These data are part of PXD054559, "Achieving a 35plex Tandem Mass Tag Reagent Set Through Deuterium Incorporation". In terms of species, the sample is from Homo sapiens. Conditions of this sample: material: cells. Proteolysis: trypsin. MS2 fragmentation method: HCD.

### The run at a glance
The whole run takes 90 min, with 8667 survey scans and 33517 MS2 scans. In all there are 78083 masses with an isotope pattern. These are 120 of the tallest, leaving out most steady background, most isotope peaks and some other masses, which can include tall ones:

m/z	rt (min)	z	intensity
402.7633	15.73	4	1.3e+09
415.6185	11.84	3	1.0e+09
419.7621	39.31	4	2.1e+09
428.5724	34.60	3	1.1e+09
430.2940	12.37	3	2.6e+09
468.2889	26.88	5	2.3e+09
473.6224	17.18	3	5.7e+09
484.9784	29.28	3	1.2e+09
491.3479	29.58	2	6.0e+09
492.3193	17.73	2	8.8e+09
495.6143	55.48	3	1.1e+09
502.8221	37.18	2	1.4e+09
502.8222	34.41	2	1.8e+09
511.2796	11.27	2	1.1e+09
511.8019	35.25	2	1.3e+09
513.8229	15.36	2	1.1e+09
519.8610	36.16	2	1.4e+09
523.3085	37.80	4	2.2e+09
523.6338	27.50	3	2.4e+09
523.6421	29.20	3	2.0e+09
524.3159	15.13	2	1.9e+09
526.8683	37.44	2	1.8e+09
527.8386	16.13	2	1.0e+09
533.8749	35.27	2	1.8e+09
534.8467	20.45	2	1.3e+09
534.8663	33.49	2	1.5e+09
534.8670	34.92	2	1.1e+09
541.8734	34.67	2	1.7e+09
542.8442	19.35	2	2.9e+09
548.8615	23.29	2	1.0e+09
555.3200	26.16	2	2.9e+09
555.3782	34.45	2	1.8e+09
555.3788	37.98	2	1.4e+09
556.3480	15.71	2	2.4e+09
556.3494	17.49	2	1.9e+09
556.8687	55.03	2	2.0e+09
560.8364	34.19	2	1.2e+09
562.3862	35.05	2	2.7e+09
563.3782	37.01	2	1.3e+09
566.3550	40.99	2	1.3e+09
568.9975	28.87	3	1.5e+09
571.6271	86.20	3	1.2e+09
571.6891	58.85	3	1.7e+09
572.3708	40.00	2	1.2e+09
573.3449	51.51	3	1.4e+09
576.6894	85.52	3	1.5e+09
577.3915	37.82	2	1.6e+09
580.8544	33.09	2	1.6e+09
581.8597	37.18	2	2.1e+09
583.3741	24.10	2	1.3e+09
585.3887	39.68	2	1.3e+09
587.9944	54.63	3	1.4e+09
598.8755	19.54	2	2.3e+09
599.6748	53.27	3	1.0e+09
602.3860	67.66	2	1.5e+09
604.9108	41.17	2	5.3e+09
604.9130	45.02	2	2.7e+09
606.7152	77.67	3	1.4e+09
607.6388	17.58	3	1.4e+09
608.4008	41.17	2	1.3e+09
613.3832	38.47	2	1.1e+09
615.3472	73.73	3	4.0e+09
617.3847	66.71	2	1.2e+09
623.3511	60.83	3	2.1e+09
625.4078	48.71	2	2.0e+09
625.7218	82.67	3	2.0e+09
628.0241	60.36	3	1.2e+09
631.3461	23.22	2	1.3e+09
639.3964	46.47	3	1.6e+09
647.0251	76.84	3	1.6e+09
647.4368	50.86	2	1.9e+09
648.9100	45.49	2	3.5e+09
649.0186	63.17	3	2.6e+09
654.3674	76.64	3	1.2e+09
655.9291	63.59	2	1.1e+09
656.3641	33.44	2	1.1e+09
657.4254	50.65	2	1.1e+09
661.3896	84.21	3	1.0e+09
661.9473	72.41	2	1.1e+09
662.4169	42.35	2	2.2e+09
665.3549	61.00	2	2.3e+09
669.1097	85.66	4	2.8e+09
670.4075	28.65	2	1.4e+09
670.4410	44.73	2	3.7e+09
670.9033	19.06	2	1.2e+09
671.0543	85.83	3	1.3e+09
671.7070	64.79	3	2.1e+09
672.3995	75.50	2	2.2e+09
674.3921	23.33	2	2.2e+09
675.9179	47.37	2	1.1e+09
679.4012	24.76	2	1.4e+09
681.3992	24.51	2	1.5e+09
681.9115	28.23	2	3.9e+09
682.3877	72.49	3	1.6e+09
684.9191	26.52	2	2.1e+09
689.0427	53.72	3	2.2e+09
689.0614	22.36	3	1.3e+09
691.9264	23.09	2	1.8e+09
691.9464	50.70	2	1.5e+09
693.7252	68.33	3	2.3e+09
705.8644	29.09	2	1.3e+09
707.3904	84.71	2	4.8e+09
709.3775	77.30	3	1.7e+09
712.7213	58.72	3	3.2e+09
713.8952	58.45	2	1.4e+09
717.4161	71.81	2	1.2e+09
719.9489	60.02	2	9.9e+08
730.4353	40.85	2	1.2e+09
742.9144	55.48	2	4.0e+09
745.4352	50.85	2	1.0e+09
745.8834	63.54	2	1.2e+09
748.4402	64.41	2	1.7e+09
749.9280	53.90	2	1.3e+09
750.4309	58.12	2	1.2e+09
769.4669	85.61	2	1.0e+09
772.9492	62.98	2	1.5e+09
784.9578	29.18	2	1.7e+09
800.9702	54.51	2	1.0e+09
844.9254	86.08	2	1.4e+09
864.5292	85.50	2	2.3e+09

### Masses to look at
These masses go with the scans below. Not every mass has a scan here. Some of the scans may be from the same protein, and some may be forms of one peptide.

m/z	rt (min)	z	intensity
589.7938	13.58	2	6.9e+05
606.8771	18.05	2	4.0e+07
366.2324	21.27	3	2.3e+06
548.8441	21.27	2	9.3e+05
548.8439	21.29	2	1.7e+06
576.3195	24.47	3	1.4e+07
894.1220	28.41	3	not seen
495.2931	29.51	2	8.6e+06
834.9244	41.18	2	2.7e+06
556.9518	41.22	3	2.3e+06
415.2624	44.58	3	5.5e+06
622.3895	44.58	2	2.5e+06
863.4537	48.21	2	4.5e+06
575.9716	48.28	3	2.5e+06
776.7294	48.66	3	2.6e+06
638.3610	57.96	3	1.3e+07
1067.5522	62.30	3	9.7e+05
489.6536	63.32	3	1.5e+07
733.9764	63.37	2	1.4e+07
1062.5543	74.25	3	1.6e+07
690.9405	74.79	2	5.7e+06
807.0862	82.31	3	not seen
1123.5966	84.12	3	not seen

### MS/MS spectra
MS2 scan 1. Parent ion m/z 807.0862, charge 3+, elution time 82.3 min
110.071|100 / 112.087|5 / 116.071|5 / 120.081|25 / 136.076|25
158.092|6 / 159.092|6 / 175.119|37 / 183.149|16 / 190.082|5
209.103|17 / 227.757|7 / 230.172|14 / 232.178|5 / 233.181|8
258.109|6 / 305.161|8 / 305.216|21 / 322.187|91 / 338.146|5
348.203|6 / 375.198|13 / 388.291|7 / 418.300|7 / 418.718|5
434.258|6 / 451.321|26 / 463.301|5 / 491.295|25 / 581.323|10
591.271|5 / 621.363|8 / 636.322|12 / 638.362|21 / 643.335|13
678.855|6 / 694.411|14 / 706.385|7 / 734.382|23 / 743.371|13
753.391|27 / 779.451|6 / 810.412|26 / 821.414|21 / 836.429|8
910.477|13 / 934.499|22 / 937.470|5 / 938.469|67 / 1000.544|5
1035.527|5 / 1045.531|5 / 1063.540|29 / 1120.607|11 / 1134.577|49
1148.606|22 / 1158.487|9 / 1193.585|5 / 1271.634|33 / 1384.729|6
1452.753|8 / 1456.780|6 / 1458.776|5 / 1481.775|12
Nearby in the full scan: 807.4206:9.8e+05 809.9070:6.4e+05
Leading candidate: (tmtpro)-WFN(deam)GQPIHAELSPVTDFR
P(correct): 0.99
Fragment ions: 110.071 = imm H, 112.087 = imm R-NH3, 120.081 = imm F, 158.092 = y(1)-NH3, 159.092 = imm W, 175.119 = y(1), 209.103 = internal HA, 305.161 = y(2)-NH3, 305.216 = tag ion, 322.187 = y(2), 338.146 = internal HAE, 348.203 = internal PIH, 463.301 = a(1), 491.295 = b(1), 636.322 = y(11)++, 638.362 = b(2), 643.335 = b(8)++, 678.855 = b(9)++, 734.382 = y(6), 743.371 = b(10)++, 753.391 = b(3), 810.412 = b(4), 821.414 = y(7), 910.477 = a(5), 934.499 = y(8), 938.469 = b(5), 1035.527 = b(6), 1045.531 = y(9)-H2O, 1063.540 = y(9), 1120.607 = a(7), 1134.577 = y(10), 1148.606 = b(7), 1271.634 = y(11), 1384.729 = y(12), 1481.775 = y(13)

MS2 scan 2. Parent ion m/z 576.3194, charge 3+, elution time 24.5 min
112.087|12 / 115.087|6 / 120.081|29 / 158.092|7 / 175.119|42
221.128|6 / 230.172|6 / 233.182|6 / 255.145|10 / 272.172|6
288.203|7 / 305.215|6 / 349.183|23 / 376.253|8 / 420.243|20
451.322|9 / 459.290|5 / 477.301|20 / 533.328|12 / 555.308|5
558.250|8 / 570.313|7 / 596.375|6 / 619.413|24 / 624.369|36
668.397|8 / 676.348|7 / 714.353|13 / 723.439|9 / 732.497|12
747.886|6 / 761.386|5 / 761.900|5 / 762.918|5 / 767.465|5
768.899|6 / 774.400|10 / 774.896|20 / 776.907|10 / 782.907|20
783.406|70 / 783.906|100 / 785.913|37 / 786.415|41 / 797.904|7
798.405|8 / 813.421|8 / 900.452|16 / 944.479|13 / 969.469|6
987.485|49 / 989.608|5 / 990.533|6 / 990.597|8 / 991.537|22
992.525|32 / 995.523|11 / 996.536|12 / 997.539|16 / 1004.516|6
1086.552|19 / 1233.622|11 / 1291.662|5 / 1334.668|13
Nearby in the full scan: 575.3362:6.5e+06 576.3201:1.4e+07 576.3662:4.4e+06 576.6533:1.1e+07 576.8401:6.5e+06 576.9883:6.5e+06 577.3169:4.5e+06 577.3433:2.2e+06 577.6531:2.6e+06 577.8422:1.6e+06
Leading candidate: (tmtpro)-ATFVSSVRPESSR
P(correct): 0.99
Fragment ions: 112.087 = imm R-NH3, 120.081 = imm F, 158.092 = y(1)-NH3, 175.119 = y(1), 305.215 = tag ion, 349.183 = y(3), 376.253 = b(1), 459.290 = b(2)-H2O, 477.301 = b(2), 558.250 = y(5)-NH3, 570.313 = p-H2O+++, 596.375 = a(3), 624.369 = b(3), 676.348 = y(12)++, 714.353 = y(6)-NH3, 723.439 = b(4), 813.421 = y(7)-NH3, 900.452 = y(8)-NH3, 987.485 = y(9)-NH3, 1004.516 = y(9), 1086.552 = y(10)-NH3, 1233.622 = y(11)-NH3, 1334.668 = y(12)-NH3

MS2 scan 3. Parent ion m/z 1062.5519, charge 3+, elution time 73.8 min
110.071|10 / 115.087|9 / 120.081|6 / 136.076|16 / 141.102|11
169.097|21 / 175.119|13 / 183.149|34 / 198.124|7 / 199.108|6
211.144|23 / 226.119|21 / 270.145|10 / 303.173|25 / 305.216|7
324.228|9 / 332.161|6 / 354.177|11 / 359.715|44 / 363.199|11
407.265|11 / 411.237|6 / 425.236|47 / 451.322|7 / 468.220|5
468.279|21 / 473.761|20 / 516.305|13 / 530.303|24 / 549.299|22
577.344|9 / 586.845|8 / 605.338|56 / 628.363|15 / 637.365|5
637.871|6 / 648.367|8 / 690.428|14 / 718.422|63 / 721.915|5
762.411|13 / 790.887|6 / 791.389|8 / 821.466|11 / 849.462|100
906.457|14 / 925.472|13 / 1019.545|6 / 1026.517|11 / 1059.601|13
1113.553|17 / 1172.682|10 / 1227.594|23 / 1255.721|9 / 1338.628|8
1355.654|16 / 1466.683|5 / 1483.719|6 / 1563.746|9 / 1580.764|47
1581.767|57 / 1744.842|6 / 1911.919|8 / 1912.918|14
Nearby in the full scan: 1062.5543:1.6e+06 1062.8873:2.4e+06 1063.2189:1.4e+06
Leading candidate: (tmtpro)-YHLMPIITPAYPQQNSTYNVSVSTR via the M+1 peak
P(correct): 0.99
Fragment ions: 110.071 = imm H, 136.076 = imm Y, 141.102 = internal PA-CO, 169.097 = internal PA, 175.119 = y(1), 183.149 = internal PI-CO, 198.124 = internal PQ-CO, 199.108 = internal TP, 211.144 = internal PI, 226.119 = internal PQ, 270.145 = internal TPA, 303.173 = b(2)++, 305.216 = tag ion, 324.228 = internal PII, 332.161 = internal PAY, 354.177 = internal PQQ, 359.715 = b(3)++, 363.199 = y(3), 425.236 = b(4)++, 468.220 = internal PQQN, 468.279 = b(1), 473.761 = b(5)++, 530.303 = b(6)++, 549.299 = y(5), 577.344 = a(2), 586.845 = b(7)++, 605.338 = b(2), 628.363 = b(8)-H2O++, 637.365 = b(8)++, 637.871 = b(8)++ iso1, 648.367 = y(6), 690.428 = a(3), 718.422 = b(3), 762.411 = y(7), 790.887 = y(14)++, 791.389 = y(14)++ iso1, 821.466 = a(4), 849.462 = b(4), 906.457 = y(24)+++, 925.472 = y(8), 1026.517 = y(9), 1059.601 = b(6), 1113.553 = y(10), 1172.682 = b(7), 1227.594 = y(11), 1255.721 = b(8)-H2O, 1338.628 = y(12)-NH3, 1355.654 = y(12), 1466.683 = y(13)-NH3, 1483.719 = y(13), 1563.746 = y(14)-NH3, 1580.764 = y(14), 1581.767 = y(14) iso1, 1911.919 = y(17), 1912.918 = y(17) iso1

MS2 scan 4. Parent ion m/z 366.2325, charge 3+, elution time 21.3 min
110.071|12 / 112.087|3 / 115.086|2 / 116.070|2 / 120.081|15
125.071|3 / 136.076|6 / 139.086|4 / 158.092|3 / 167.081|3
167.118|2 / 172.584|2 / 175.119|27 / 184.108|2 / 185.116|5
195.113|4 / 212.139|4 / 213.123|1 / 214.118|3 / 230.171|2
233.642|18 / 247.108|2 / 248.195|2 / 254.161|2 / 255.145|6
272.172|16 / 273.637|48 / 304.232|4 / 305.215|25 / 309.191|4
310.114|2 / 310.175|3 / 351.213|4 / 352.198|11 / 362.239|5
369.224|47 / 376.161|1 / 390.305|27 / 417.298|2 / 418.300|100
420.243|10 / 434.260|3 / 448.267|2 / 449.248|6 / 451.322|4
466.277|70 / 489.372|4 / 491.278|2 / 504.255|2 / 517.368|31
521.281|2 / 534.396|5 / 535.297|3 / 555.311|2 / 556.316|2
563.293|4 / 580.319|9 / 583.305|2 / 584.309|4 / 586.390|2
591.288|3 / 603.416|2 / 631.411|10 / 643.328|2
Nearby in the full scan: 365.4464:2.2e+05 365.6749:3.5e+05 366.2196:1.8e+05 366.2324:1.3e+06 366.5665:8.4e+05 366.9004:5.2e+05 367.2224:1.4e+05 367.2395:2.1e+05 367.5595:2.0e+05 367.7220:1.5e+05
Leading candidate: (tmtpro)-LVNPPPR
P(correct): 0.99
Fragment ions: 112.087 = imm R-NH3, 158.092 = y(1)-NH3, 167.118 = internal PP-CO, 175.119 = y(1), 185.116 = y(3)++, 195.113 = internal PP, 214.118 = internal VN, 233.642 = y(4)++, 254.161 = y(2)-H2O, 255.145 = y(2)-NH3, 272.172 = y(2), 305.215 = tag ion, 351.213 = y(3)-H2O, 352.198 = y(3)-NH3, 369.224 = y(3), 390.305 = a(1), 418.300 = b(1), 448.267 = y(4)-H2O, 449.248 = y(4)-NH3, 466.277 = y(4), 489.372 = a(2), 517.368 = b(2), 563.293 = y(5)-NH3, 580.319 = y(5), 603.416 = a(3), 631.411 = b(3)

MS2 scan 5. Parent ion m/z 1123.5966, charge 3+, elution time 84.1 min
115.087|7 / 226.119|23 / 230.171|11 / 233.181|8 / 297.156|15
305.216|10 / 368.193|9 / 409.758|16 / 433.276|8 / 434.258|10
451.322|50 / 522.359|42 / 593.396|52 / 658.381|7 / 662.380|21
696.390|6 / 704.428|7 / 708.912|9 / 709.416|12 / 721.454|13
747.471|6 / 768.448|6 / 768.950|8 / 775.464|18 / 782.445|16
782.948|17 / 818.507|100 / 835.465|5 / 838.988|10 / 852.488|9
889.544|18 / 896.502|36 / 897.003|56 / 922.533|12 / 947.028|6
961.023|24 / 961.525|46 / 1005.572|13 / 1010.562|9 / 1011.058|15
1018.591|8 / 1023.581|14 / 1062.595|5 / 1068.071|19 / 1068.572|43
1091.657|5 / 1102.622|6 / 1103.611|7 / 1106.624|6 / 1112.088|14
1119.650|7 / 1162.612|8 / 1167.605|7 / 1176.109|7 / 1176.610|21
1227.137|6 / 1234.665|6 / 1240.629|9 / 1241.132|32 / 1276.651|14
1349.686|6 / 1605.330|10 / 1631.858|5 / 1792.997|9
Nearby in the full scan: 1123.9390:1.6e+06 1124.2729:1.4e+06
Leading candidate: (tmtpro)-EYVRPGLPVTFIDEVDSEEAPQAAK(tmtpro)
P(correct): 0.99
Fragment ions: 226.119 = internal PQ, 297.156 = internal APQ, 305.216 = tag ion, 368.193 = internal APQA, 409.758 = y(5)++, 434.258 = b(1), 451.322 = y(1), 522.359 = y(2), 593.396 = y(3), 696.390 = b(3), 704.428 = y(4)-NH3, 708.912 = b(10)++, 709.416 = b(10)++ iso1, 721.454 = y(4), 782.445 = b(11)++, 782.948 = b(11)++ iso1, 818.507 = y(5), 835.465 = b(4)-NH3, 838.988 = b(12)++, 852.488 = b(4), 889.544 = y(6), 896.502 = b(13)++, 897.003 = b(13)++ iso1, 961.023 = b(14)++, 961.525 = b(14)++ iso1, 1010.562 = b(15)++, 1011.058 = b(15)++ iso1, 1018.591 = y(7), 1068.071 = b(16)++, 1068.572 = b(16)++ iso1, 1091.657 = a(7), 1102.622 = b(7)-NH3, 1119.650 = b(7), 1167.605 = b(18)-NH3++, 1176.109 = b(18)++, 1234.665 = y(9), 1240.629 = b(19)++, 1349.686 = y(10)

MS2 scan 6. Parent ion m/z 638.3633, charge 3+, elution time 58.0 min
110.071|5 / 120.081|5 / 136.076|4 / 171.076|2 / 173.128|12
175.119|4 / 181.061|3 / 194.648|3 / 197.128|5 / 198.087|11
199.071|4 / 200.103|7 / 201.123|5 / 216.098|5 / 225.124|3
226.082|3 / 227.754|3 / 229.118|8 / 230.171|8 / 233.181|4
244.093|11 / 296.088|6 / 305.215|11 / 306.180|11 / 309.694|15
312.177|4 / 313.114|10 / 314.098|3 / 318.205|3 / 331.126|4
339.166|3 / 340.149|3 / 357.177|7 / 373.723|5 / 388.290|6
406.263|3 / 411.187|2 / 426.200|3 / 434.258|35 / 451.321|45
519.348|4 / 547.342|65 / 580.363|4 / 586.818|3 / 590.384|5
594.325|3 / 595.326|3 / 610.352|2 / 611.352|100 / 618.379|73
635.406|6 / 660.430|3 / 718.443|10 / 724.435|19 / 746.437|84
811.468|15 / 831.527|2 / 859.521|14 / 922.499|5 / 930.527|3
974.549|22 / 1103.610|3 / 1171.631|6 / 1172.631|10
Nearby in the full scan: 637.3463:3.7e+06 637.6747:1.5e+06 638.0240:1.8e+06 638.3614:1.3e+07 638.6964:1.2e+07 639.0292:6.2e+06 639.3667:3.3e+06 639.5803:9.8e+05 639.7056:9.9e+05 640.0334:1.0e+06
Leading candidate: (tmtpro)-ELAQLDQSIC(cam)K(tmtpro)
P(correct): 0.99
Fragment ions: 173.128 = internal SI-CO, 198.087 = internal QS-H2O, 200.103 = internal AQ, 201.123 = internal SI, 216.098 = internal QS, 229.118 = internal LD, 244.093 = internal DQ, 305.215 = tag ion, 306.180 = y(2)++, 313.114 = internal DQS-H2O, 331.126 = internal DQS, 357.177 = internal QLD, 406.263 = a(1), 434.258 = b(1), 451.321 = y(1), 519.348 = a(2), 547.342 = b(2), 590.384 = a(3), 594.325 = y(2)-NH3, 611.352 = y(2), 618.379 = b(3), 718.443 = a(4), 724.435 = y(3), 746.437 = b(4), 811.468 = y(4), 831.527 = a(5), 859.521 = b(5), 922.499 = y(5)-NH3, 974.549 = b(6), 1171.631 = b(8)-H2O

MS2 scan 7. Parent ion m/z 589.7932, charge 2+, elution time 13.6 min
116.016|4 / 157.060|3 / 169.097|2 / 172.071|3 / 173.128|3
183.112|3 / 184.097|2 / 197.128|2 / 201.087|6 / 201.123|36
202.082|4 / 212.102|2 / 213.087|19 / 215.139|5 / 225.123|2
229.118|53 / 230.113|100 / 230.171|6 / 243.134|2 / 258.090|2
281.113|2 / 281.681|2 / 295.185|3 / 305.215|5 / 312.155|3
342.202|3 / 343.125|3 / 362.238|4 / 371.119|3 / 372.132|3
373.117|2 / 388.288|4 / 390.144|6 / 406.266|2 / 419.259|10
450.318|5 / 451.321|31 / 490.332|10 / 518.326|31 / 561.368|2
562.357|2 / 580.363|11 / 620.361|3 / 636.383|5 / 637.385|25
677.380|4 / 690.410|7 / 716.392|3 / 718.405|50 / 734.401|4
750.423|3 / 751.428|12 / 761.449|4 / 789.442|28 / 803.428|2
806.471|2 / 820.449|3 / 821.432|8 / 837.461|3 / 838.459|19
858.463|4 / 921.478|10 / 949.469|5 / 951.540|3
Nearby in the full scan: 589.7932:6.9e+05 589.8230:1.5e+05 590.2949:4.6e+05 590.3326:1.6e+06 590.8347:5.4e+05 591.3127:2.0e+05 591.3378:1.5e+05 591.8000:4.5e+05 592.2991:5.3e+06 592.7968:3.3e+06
Leading candidate: (tmtpro)-GGVAEAC(cam)PN
P(correct): 0.99
Fragment ions: 201.087 = internal AE, 212.102 = y(2)-H2O, 213.087 = y(2)-NH3, 230.113 = y(2), 258.090 = internal C(cam)P, 305.215 = tag ion, 362.238 = b(1), 372.132 = y(3)-H2O, 373.117 = y(3)-NH3, 390.144 = y(3), 419.259 = b(2), 490.332 = a(3), 518.326 = b(3), 690.410 = a(5), 718.405 = b(5), 761.449 = a(6), 789.442 = b(6), 921.478 = a(7), 949.469 = b(7)

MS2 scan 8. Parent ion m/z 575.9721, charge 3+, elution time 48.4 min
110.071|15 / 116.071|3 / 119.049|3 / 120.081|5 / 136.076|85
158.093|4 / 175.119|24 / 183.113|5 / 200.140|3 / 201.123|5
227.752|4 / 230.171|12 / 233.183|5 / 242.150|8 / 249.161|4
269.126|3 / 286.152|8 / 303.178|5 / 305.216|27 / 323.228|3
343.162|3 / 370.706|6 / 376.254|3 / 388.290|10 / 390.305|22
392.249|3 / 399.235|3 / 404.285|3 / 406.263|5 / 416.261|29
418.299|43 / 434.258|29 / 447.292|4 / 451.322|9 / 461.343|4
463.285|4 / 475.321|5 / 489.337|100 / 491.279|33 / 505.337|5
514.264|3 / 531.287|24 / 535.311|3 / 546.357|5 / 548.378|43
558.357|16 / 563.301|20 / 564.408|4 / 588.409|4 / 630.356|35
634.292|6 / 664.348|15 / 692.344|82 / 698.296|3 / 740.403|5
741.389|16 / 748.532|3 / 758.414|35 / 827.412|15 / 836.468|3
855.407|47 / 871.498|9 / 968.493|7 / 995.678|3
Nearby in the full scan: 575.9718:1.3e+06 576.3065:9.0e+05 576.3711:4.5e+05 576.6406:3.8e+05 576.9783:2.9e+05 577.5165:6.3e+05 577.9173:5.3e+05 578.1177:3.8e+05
Leading candidate: (tmtpro)-EEEYLQVDLQR
P(correct): 0.99
Fragment ions: 136.076 = imm Y, 158.093 = y(1)-NH3, 175.119 = y(1), 242.150 = internal LQ, 286.152 = y(2)-NH3, 303.178 = y(2), 305.216 = tag ion, 343.162 = internal QVD, 370.706 = y(6)-H2O++, 399.235 = y(3)-NH3, 406.263 = a(1), 416.261 = y(3), 434.258 = b(1), 514.264 = y(4)-NH3, 531.287 = y(4), 535.311 = a(2), 563.301 = b(2), 630.356 = y(5), 664.348 = a(3), 692.344 = b(3), 740.403 = y(6)-H2O, 741.389 = y(6)-NH3, 758.414 = y(6), 827.412 = a(4), 855.407 = b(4), 871.498 = y(7), 968.493 = b(5)

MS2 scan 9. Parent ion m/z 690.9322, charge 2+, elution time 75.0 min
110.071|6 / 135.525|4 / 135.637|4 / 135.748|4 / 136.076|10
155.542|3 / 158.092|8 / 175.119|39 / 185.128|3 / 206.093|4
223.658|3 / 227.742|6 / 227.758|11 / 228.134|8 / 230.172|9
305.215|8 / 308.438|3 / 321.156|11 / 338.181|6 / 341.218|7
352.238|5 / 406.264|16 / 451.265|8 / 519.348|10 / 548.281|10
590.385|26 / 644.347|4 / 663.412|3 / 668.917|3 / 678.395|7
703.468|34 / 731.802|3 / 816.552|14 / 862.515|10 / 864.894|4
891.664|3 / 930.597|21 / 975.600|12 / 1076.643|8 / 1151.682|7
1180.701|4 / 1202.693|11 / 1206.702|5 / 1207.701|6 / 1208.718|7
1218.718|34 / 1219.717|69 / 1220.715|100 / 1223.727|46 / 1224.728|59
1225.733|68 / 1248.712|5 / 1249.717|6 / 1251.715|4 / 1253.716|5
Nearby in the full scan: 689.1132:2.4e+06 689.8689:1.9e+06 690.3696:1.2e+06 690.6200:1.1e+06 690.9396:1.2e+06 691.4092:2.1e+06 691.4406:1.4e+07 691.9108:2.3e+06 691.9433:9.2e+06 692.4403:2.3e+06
Leading candidate: (tmtpro)-TIALLNIYR
P(correct): 0.99
Fragment ions: 136.076 = imm Y, 158.092 = y(1)-NH3, 175.119 = y(1), 305.215 = tag ion, 321.156 = y(2)-NH3, 338.181 = y(2), 341.218 = internal LLN, 406.264 = b(1), 451.265 = y(3), 519.348 = b(2), 548.281 = y(4)-NH3, 590.385 = b(3), 678.395 = y(5), 703.468 = b(4), 816.552 = b(5), 862.515 = y(7), 930.597 = b(6), 975.600 = y(8)

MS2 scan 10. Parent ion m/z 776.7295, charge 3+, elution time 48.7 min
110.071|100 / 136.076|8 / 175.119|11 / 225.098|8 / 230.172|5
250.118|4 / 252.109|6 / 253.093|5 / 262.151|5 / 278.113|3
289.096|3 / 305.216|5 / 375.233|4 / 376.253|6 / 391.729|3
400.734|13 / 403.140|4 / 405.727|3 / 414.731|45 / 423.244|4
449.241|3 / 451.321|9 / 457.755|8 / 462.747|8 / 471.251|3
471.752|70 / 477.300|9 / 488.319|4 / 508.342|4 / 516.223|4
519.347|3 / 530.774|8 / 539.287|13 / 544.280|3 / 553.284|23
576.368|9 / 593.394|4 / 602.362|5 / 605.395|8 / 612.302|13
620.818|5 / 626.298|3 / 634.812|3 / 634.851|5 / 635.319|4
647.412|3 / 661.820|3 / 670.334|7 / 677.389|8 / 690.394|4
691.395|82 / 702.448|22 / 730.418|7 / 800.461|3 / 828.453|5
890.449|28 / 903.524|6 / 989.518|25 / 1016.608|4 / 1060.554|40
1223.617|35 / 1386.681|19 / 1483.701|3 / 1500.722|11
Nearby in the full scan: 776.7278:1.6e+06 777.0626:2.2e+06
Leading candidate: (tmtpro)-ATVDHNYYAVC(cam)QNLLSR
P(correct): 0.99
Fragment ions: 110.071 = imm H, 136.076 = imm Y, 175.119 = y(1), 225.098 = internal DH-CO, 250.118 = internal NY-CO, 252.109 = internal HN, 253.093 = internal DH, 262.151 = y(2), 278.113 = internal NY, 289.096 = internal C(cam)Q, 305.216 = tag ion, 375.233 = y(3), 376.253 = b(1), 403.140 = internal C(cam)QN, 405.727 = b(5)-H2O++, 414.731 = b(5)++, 462.747 = b(6)-H2O++, 471.752 = b(6)++, 477.300 = b(2), 488.319 = y(4), 516.223 = internal C(cam)QNL, 530.774 = y(9)++, 544.280 = b(7)-H2O++, 553.284 = b(7)++, 576.368 = b(3), 602.362 = y(5), 626.298 = b(8)-NH3++, 634.812 = b(8)++, 635.319 = b(8)++ iso1, 661.820 = b(9)-NH3++, 670.334 = b(9)++, 691.395 = b(4), 730.418 = y(6), 800.461 = a(5), 828.453 = b(5), 890.449 = y(7), 989.518 = y(8), 1060.554 = y(9), 1223.617 = y(10), 1386.681 = y(11), 1483.701 = y(12)-NH3, 1500.722 = y(12)

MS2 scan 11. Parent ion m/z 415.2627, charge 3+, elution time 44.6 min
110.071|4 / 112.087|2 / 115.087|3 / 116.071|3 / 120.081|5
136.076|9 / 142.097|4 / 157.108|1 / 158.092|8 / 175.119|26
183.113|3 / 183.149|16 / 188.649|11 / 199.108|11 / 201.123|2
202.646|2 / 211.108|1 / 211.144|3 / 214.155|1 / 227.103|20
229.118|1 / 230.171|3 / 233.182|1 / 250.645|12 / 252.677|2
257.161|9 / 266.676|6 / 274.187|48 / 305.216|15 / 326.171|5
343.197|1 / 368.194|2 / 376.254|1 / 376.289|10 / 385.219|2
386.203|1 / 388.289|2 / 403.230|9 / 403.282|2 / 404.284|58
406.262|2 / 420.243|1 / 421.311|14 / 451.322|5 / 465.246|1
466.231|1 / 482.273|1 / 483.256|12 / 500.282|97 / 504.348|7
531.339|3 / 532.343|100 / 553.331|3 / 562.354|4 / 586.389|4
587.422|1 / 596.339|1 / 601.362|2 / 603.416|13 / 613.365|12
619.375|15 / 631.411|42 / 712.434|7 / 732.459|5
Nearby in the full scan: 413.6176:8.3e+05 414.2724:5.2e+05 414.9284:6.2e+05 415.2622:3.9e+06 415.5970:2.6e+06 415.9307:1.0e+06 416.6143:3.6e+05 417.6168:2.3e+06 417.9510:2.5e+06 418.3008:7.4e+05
Leading candidate: (tmtpro)-VQVLPEVR
P(correct): 0.99
Fragment ions: 112.087 = imm R-NH3, 157.108 = y(1)-H2O, 158.092 = y(1)-NH3, 175.119 = y(1), 183.149 = internal LP-CO, 199.108 = internal PE-CO, 201.123 = internal EV-CO, 211.108 = internal EV-H2O, 211.144 = internal LP, 227.103 = internal PE, 229.118 = internal EV, 250.645 = y(4)++, 257.161 = y(2)-NH3, 274.187 = y(2), 305.216 = tag ion, 326.171 = internal PEV, 376.289 = a(1), 385.219 = y(3)-H2O, 386.203 = y(3)-NH3, 403.230 = y(3), 404.284 = b(1), 482.273 = y(4)-H2O, 483.256 = y(4)-NH3, 500.282 = y(4), 504.348 = a(2), 532.343 = b(2), 596.339 = y(5)-NH3, 603.416 = a(3), 613.365 = y(5), 631.411 = b(3), 712.434 = y(6)

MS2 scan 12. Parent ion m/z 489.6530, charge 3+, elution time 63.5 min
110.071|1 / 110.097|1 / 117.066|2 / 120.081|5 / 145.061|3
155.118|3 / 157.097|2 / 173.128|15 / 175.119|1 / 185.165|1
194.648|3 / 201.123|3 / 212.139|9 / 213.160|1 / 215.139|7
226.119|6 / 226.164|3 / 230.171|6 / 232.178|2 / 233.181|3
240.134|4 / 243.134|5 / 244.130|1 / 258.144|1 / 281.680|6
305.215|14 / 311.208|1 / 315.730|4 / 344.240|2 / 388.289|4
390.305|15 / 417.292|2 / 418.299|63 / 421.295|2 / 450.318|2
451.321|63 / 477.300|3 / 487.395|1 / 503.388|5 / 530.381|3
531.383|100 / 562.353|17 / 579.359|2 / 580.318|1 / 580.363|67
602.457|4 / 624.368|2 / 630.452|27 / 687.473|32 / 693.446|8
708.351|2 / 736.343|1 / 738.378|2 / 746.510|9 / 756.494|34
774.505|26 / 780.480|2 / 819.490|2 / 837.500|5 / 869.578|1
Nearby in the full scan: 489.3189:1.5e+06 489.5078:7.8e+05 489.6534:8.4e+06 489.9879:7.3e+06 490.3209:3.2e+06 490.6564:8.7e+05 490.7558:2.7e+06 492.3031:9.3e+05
Leading candidate: (tmtpro)-ILVGSLEK(tmtpro)
P(correct): 0.99
Fragment ions: 117.066 = internal GS-CO, 145.061 = internal GS, 157.097 = internal VG, 173.128 = internal SL-CO, 185.165 = internal LV-CO, 201.123 = internal SL, 213.160 = internal LV, 215.139 = internal LE-CO, 226.119 = internal VGS-H2O, 226.164 = y(1)++, 240.134 = internal GSL-H2O, 243.134 = internal LE, 244.130 = internal VGS, 258.144 = internal GSL, 281.680 = y(2)-H2O++, 305.215 = tag ion, 390.305 = a(1), 418.299 = b(1), 451.321 = y(1), 503.388 = a(2), 531.383 = b(2), 562.353 = y(2)-H2O, 580.363 = y(2), 602.457 = a(3), 630.452 = b(3), 687.473 = b(4), 693.446 = y(3), 746.510 = a(5), 756.494 = b(5)-H2O, 774.505 = b(5), 780.480 = y(4), 819.490 = y(5)-H2O, 837.500 = y(5), 869.578 = b(6)-H2O

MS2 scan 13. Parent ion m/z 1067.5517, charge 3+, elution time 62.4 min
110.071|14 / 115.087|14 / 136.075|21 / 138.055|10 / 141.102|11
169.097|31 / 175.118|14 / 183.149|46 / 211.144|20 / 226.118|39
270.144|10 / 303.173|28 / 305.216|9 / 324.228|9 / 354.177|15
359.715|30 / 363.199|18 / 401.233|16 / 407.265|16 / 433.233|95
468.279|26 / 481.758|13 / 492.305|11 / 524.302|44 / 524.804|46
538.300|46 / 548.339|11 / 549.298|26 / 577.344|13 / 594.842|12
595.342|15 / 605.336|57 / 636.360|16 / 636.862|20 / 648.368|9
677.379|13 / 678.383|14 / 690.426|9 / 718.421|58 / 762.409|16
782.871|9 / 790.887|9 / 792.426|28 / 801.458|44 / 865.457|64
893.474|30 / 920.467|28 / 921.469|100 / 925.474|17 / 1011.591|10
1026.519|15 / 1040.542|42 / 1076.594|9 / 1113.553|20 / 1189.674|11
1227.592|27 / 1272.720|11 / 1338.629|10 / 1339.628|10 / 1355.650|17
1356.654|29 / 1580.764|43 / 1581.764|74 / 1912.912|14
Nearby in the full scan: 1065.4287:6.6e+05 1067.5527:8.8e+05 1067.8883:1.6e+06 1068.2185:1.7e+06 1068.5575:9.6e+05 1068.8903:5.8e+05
Leading candidate: (tmtpro)-YHLM(ox)PIITPAYPQQNSTYNVSVSTR
P(correct): 0.99
Fragment ions: 110.071 = imm H, 136.075 = imm Y, 141.102 = internal PA-CO, 169.097 = internal PA, 175.118 = y(1), 183.149 = internal PI-CO, 211.144 = internal PI, 226.118 = internal PQ, 270.144 = internal TPA, 303.173 = b(2)++, 305.216 = tag ion, 324.228 = internal PII, 354.177 = internal PQQ, 359.715 = b(3)++, 363.199 = y(3), 433.233 = b(4)++, 468.279 = b(1), 481.758 = b(5)++, 538.300 = b(6)++, 549.298 = y(5), 577.344 = a(2), 594.842 = b(7)++, 595.342 = b(7)++ iso1, 605.336 = b(2), 636.360 = b(8)-H2O++, 636.862 = b(8)-H2O++ iso1, 648.368 = y(6), 690.426 = a(3), 718.421 = b(3), 762.409 = y(7), 790.887 = y(14)++, 801.458 = b(4)-CH4SO, 865.457 = b(4), 925.474 = y(8), 1011.591 = b(6)-CH4SO, 1026.519 = y(9), 1113.553 = y(10), 1227.592 = y(11), 1338.629 = y(12)-NH3, 1339.628 = y(12)-NH3 iso1, 1355.650 = y(12), 1580.764 = y(14), 1581.764 = y(14) iso1

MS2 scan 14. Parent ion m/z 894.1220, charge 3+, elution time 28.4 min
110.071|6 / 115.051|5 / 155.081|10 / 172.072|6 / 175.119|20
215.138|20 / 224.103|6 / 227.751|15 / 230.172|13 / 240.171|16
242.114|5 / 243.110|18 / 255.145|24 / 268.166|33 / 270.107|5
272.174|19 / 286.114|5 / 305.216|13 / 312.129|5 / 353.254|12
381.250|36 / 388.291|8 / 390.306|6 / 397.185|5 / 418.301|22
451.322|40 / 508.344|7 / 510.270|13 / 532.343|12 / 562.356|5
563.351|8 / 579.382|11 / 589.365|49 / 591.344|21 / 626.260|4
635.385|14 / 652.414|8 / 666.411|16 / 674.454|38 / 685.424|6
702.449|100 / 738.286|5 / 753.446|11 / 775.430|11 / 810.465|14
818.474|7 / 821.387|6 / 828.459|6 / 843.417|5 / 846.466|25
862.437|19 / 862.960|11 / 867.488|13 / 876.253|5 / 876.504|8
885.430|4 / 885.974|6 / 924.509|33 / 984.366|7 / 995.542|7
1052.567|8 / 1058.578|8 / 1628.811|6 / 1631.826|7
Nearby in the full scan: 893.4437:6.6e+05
Leading candidate: (tmtpro)-INGIPSGDGGGGGGGGNGAGGGSSQK(tmtpro)
P(correct): 0.99
Fragment ions: 115.051 = internal GG, 172.072 = internal NG, 224.103 = internal PSG-H2O, 242.114 = internal PSG, 243.110 = internal NGA, 268.166 = internal GIP, 286.114 = internal GGGN, 305.216 = tag ion, 390.306 = a(1), 418.301 = b(1), 451.322 = y(1), 532.343 = b(2), 562.356 = y(2)-NH3, 579.382 = y(2), 589.365 = b(3), 666.411 = y(3), 674.454 = a(4), 685.424 = b(4)-NH3, 702.449 = b(4), 753.446 = y(4), 810.465 = y(5), 867.488 = y(6), 924.509 = y(7), 995.542 = y(8), 1052.567 = y(9), 1058.578 = b(8), 1628.811 = b(17)

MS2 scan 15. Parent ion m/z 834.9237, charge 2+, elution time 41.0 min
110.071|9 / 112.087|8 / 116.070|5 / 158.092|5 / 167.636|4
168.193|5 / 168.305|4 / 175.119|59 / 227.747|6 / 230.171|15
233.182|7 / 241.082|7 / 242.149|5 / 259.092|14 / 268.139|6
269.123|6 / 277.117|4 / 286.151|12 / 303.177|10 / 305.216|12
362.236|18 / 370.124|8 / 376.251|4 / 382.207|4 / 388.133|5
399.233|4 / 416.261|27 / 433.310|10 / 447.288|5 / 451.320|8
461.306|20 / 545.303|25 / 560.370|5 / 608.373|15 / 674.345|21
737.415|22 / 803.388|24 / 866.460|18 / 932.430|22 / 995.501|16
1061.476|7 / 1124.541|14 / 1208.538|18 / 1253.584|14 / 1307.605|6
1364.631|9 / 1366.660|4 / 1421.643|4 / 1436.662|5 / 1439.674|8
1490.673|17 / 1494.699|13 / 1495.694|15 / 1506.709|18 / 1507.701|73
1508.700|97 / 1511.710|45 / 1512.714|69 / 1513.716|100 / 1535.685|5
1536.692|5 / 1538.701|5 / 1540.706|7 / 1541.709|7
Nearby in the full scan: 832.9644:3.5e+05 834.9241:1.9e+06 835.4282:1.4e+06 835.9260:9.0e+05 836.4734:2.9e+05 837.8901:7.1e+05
Leading candidate: (tmtpro)-GVFEEEEELQR
P(correct): 0.99
Fragment ions: 112.087 = imm R-NH3, 158.092 = y(1)-NH3, 175.119 = y(1), 286.151 = y(2)-NH3, 303.177 = y(2), 305.216 = tag ion, 362.236 = b(1), 370.124 = internal EEE-H2O, 388.133 = internal EEE, 399.233 = y(3)-NH3, 416.261 = y(3), 433.310 = a(2), 461.306 = b(2), 545.303 = y(4), 608.373 = b(3), 674.345 = y(5), 737.415 = b(4), 803.388 = y(6), 866.460 = b(5), 932.430 = y(7), 995.501 = b(6), 1061.476 = y(8), 1124.541 = b(7), 1208.538 = y(9), 1253.584 = b(8), 1307.605 = y(10), 1366.660 = b(9)

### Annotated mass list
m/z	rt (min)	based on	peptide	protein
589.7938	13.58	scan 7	(tmtpro)-GGVAEAC(cam)PN	TBCE
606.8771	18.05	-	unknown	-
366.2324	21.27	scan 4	(tmtpro)-LVNPPPR	PAPOLA
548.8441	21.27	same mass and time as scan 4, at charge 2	(tmtpro)-LVNPPPR	PAPOLA
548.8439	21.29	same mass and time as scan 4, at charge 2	(tmtpro)-LVNPPPR	PAPOLA
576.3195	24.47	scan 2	(tmtpro)-ATFVSSVRPESSR	TPRN
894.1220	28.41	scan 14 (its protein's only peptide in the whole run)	(tmtpro)-INGIPSGDGGGGGGGGNGAGGGSSQK(tmtpro)	MTMR10 (rests on one peptide)
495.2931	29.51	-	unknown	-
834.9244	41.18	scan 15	(tmtpro)-GVFEEEEELQR	PAPOLA (or a close relative)
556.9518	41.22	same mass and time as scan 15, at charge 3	(tmtpro)-GVFEEEEELQR	PAPOLA (or a close relative)
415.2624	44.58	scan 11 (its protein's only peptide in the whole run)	(tmtpro)-VQVLPEVR	NECTIN2 (rests on one peptide)
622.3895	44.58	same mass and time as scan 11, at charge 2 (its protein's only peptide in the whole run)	(tmtpro)-VQVLPEVR	NECTIN2 (rests on one peptide)
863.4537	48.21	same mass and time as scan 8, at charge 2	(tmtpro)-EEEYLQVDLQR	DDR1
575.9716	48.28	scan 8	(tmtpro)-EEEYLQVDLQR	DDR1
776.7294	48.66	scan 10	(tmtpro)-ATVDHNYYAVC(cam)QNLLSR	DIPK2A
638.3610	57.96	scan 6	(tmtpro)-ELAQLDQSIC(cam)K(tmtpro)	DIPK2A
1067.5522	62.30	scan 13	(tmtpro)-YHLM(ox)PIITPAYPQQNSTYNVSVSTR	PAPOLA
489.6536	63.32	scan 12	(tmtpro)-ILVGSLEK(tmtpro)	PAPOLA (or a close relative)
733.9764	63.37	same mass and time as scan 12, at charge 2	(tmtpro)-ILVGSLEK(tmtpro)	PAPOLA (or a close relative)
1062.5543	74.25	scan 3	(tmtpro)-YHLMPIITPAYPQQNSTYNVSVSTR via the M+1 peak	PAPOLA
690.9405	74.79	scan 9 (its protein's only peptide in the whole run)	(tmtpro)-TIALLNIYR	U2AF1 (rests on one peptide)
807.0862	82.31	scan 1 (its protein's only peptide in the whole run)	(tmtpro)-WFN(deam)GQPIHAELSPVTDFR	U2AF1 (rests on one peptide)
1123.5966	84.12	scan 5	(tmtpro)-EYVRPGLPVTFIDEVDSEEAPQAAK(tmtpro)	TPRN

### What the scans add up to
- Scans 1 and 9: 2 peptides of Splicing factor U2AF 35 kDa subunit (U2AF1, Q01081). These scans cover residues 45-53 and 134-151 of its 240 residues.
- Scans 2 and 5: 2 peptides of Taperin (TPRN, Q4KMQ1). These scans cover residues 447-471 and 637-649 of its 711 residues.
- Scans 3, 4, 12, 13 and 15: 4 peptides of Poly(A) polymerase alpha (PAPOLA, P51003). These scans cover residues 50-60, 310-334, 400-407 and 621-627 of its 745 residues. 2 of the peptides could also come from a close relative.
- Scans 6 and 10: 2 peptides of Divergent protein kinase domain 2A (DIPK2A, Q8NDZ4). These scans cover residues 117-127 and 354-370 of its 430 residues.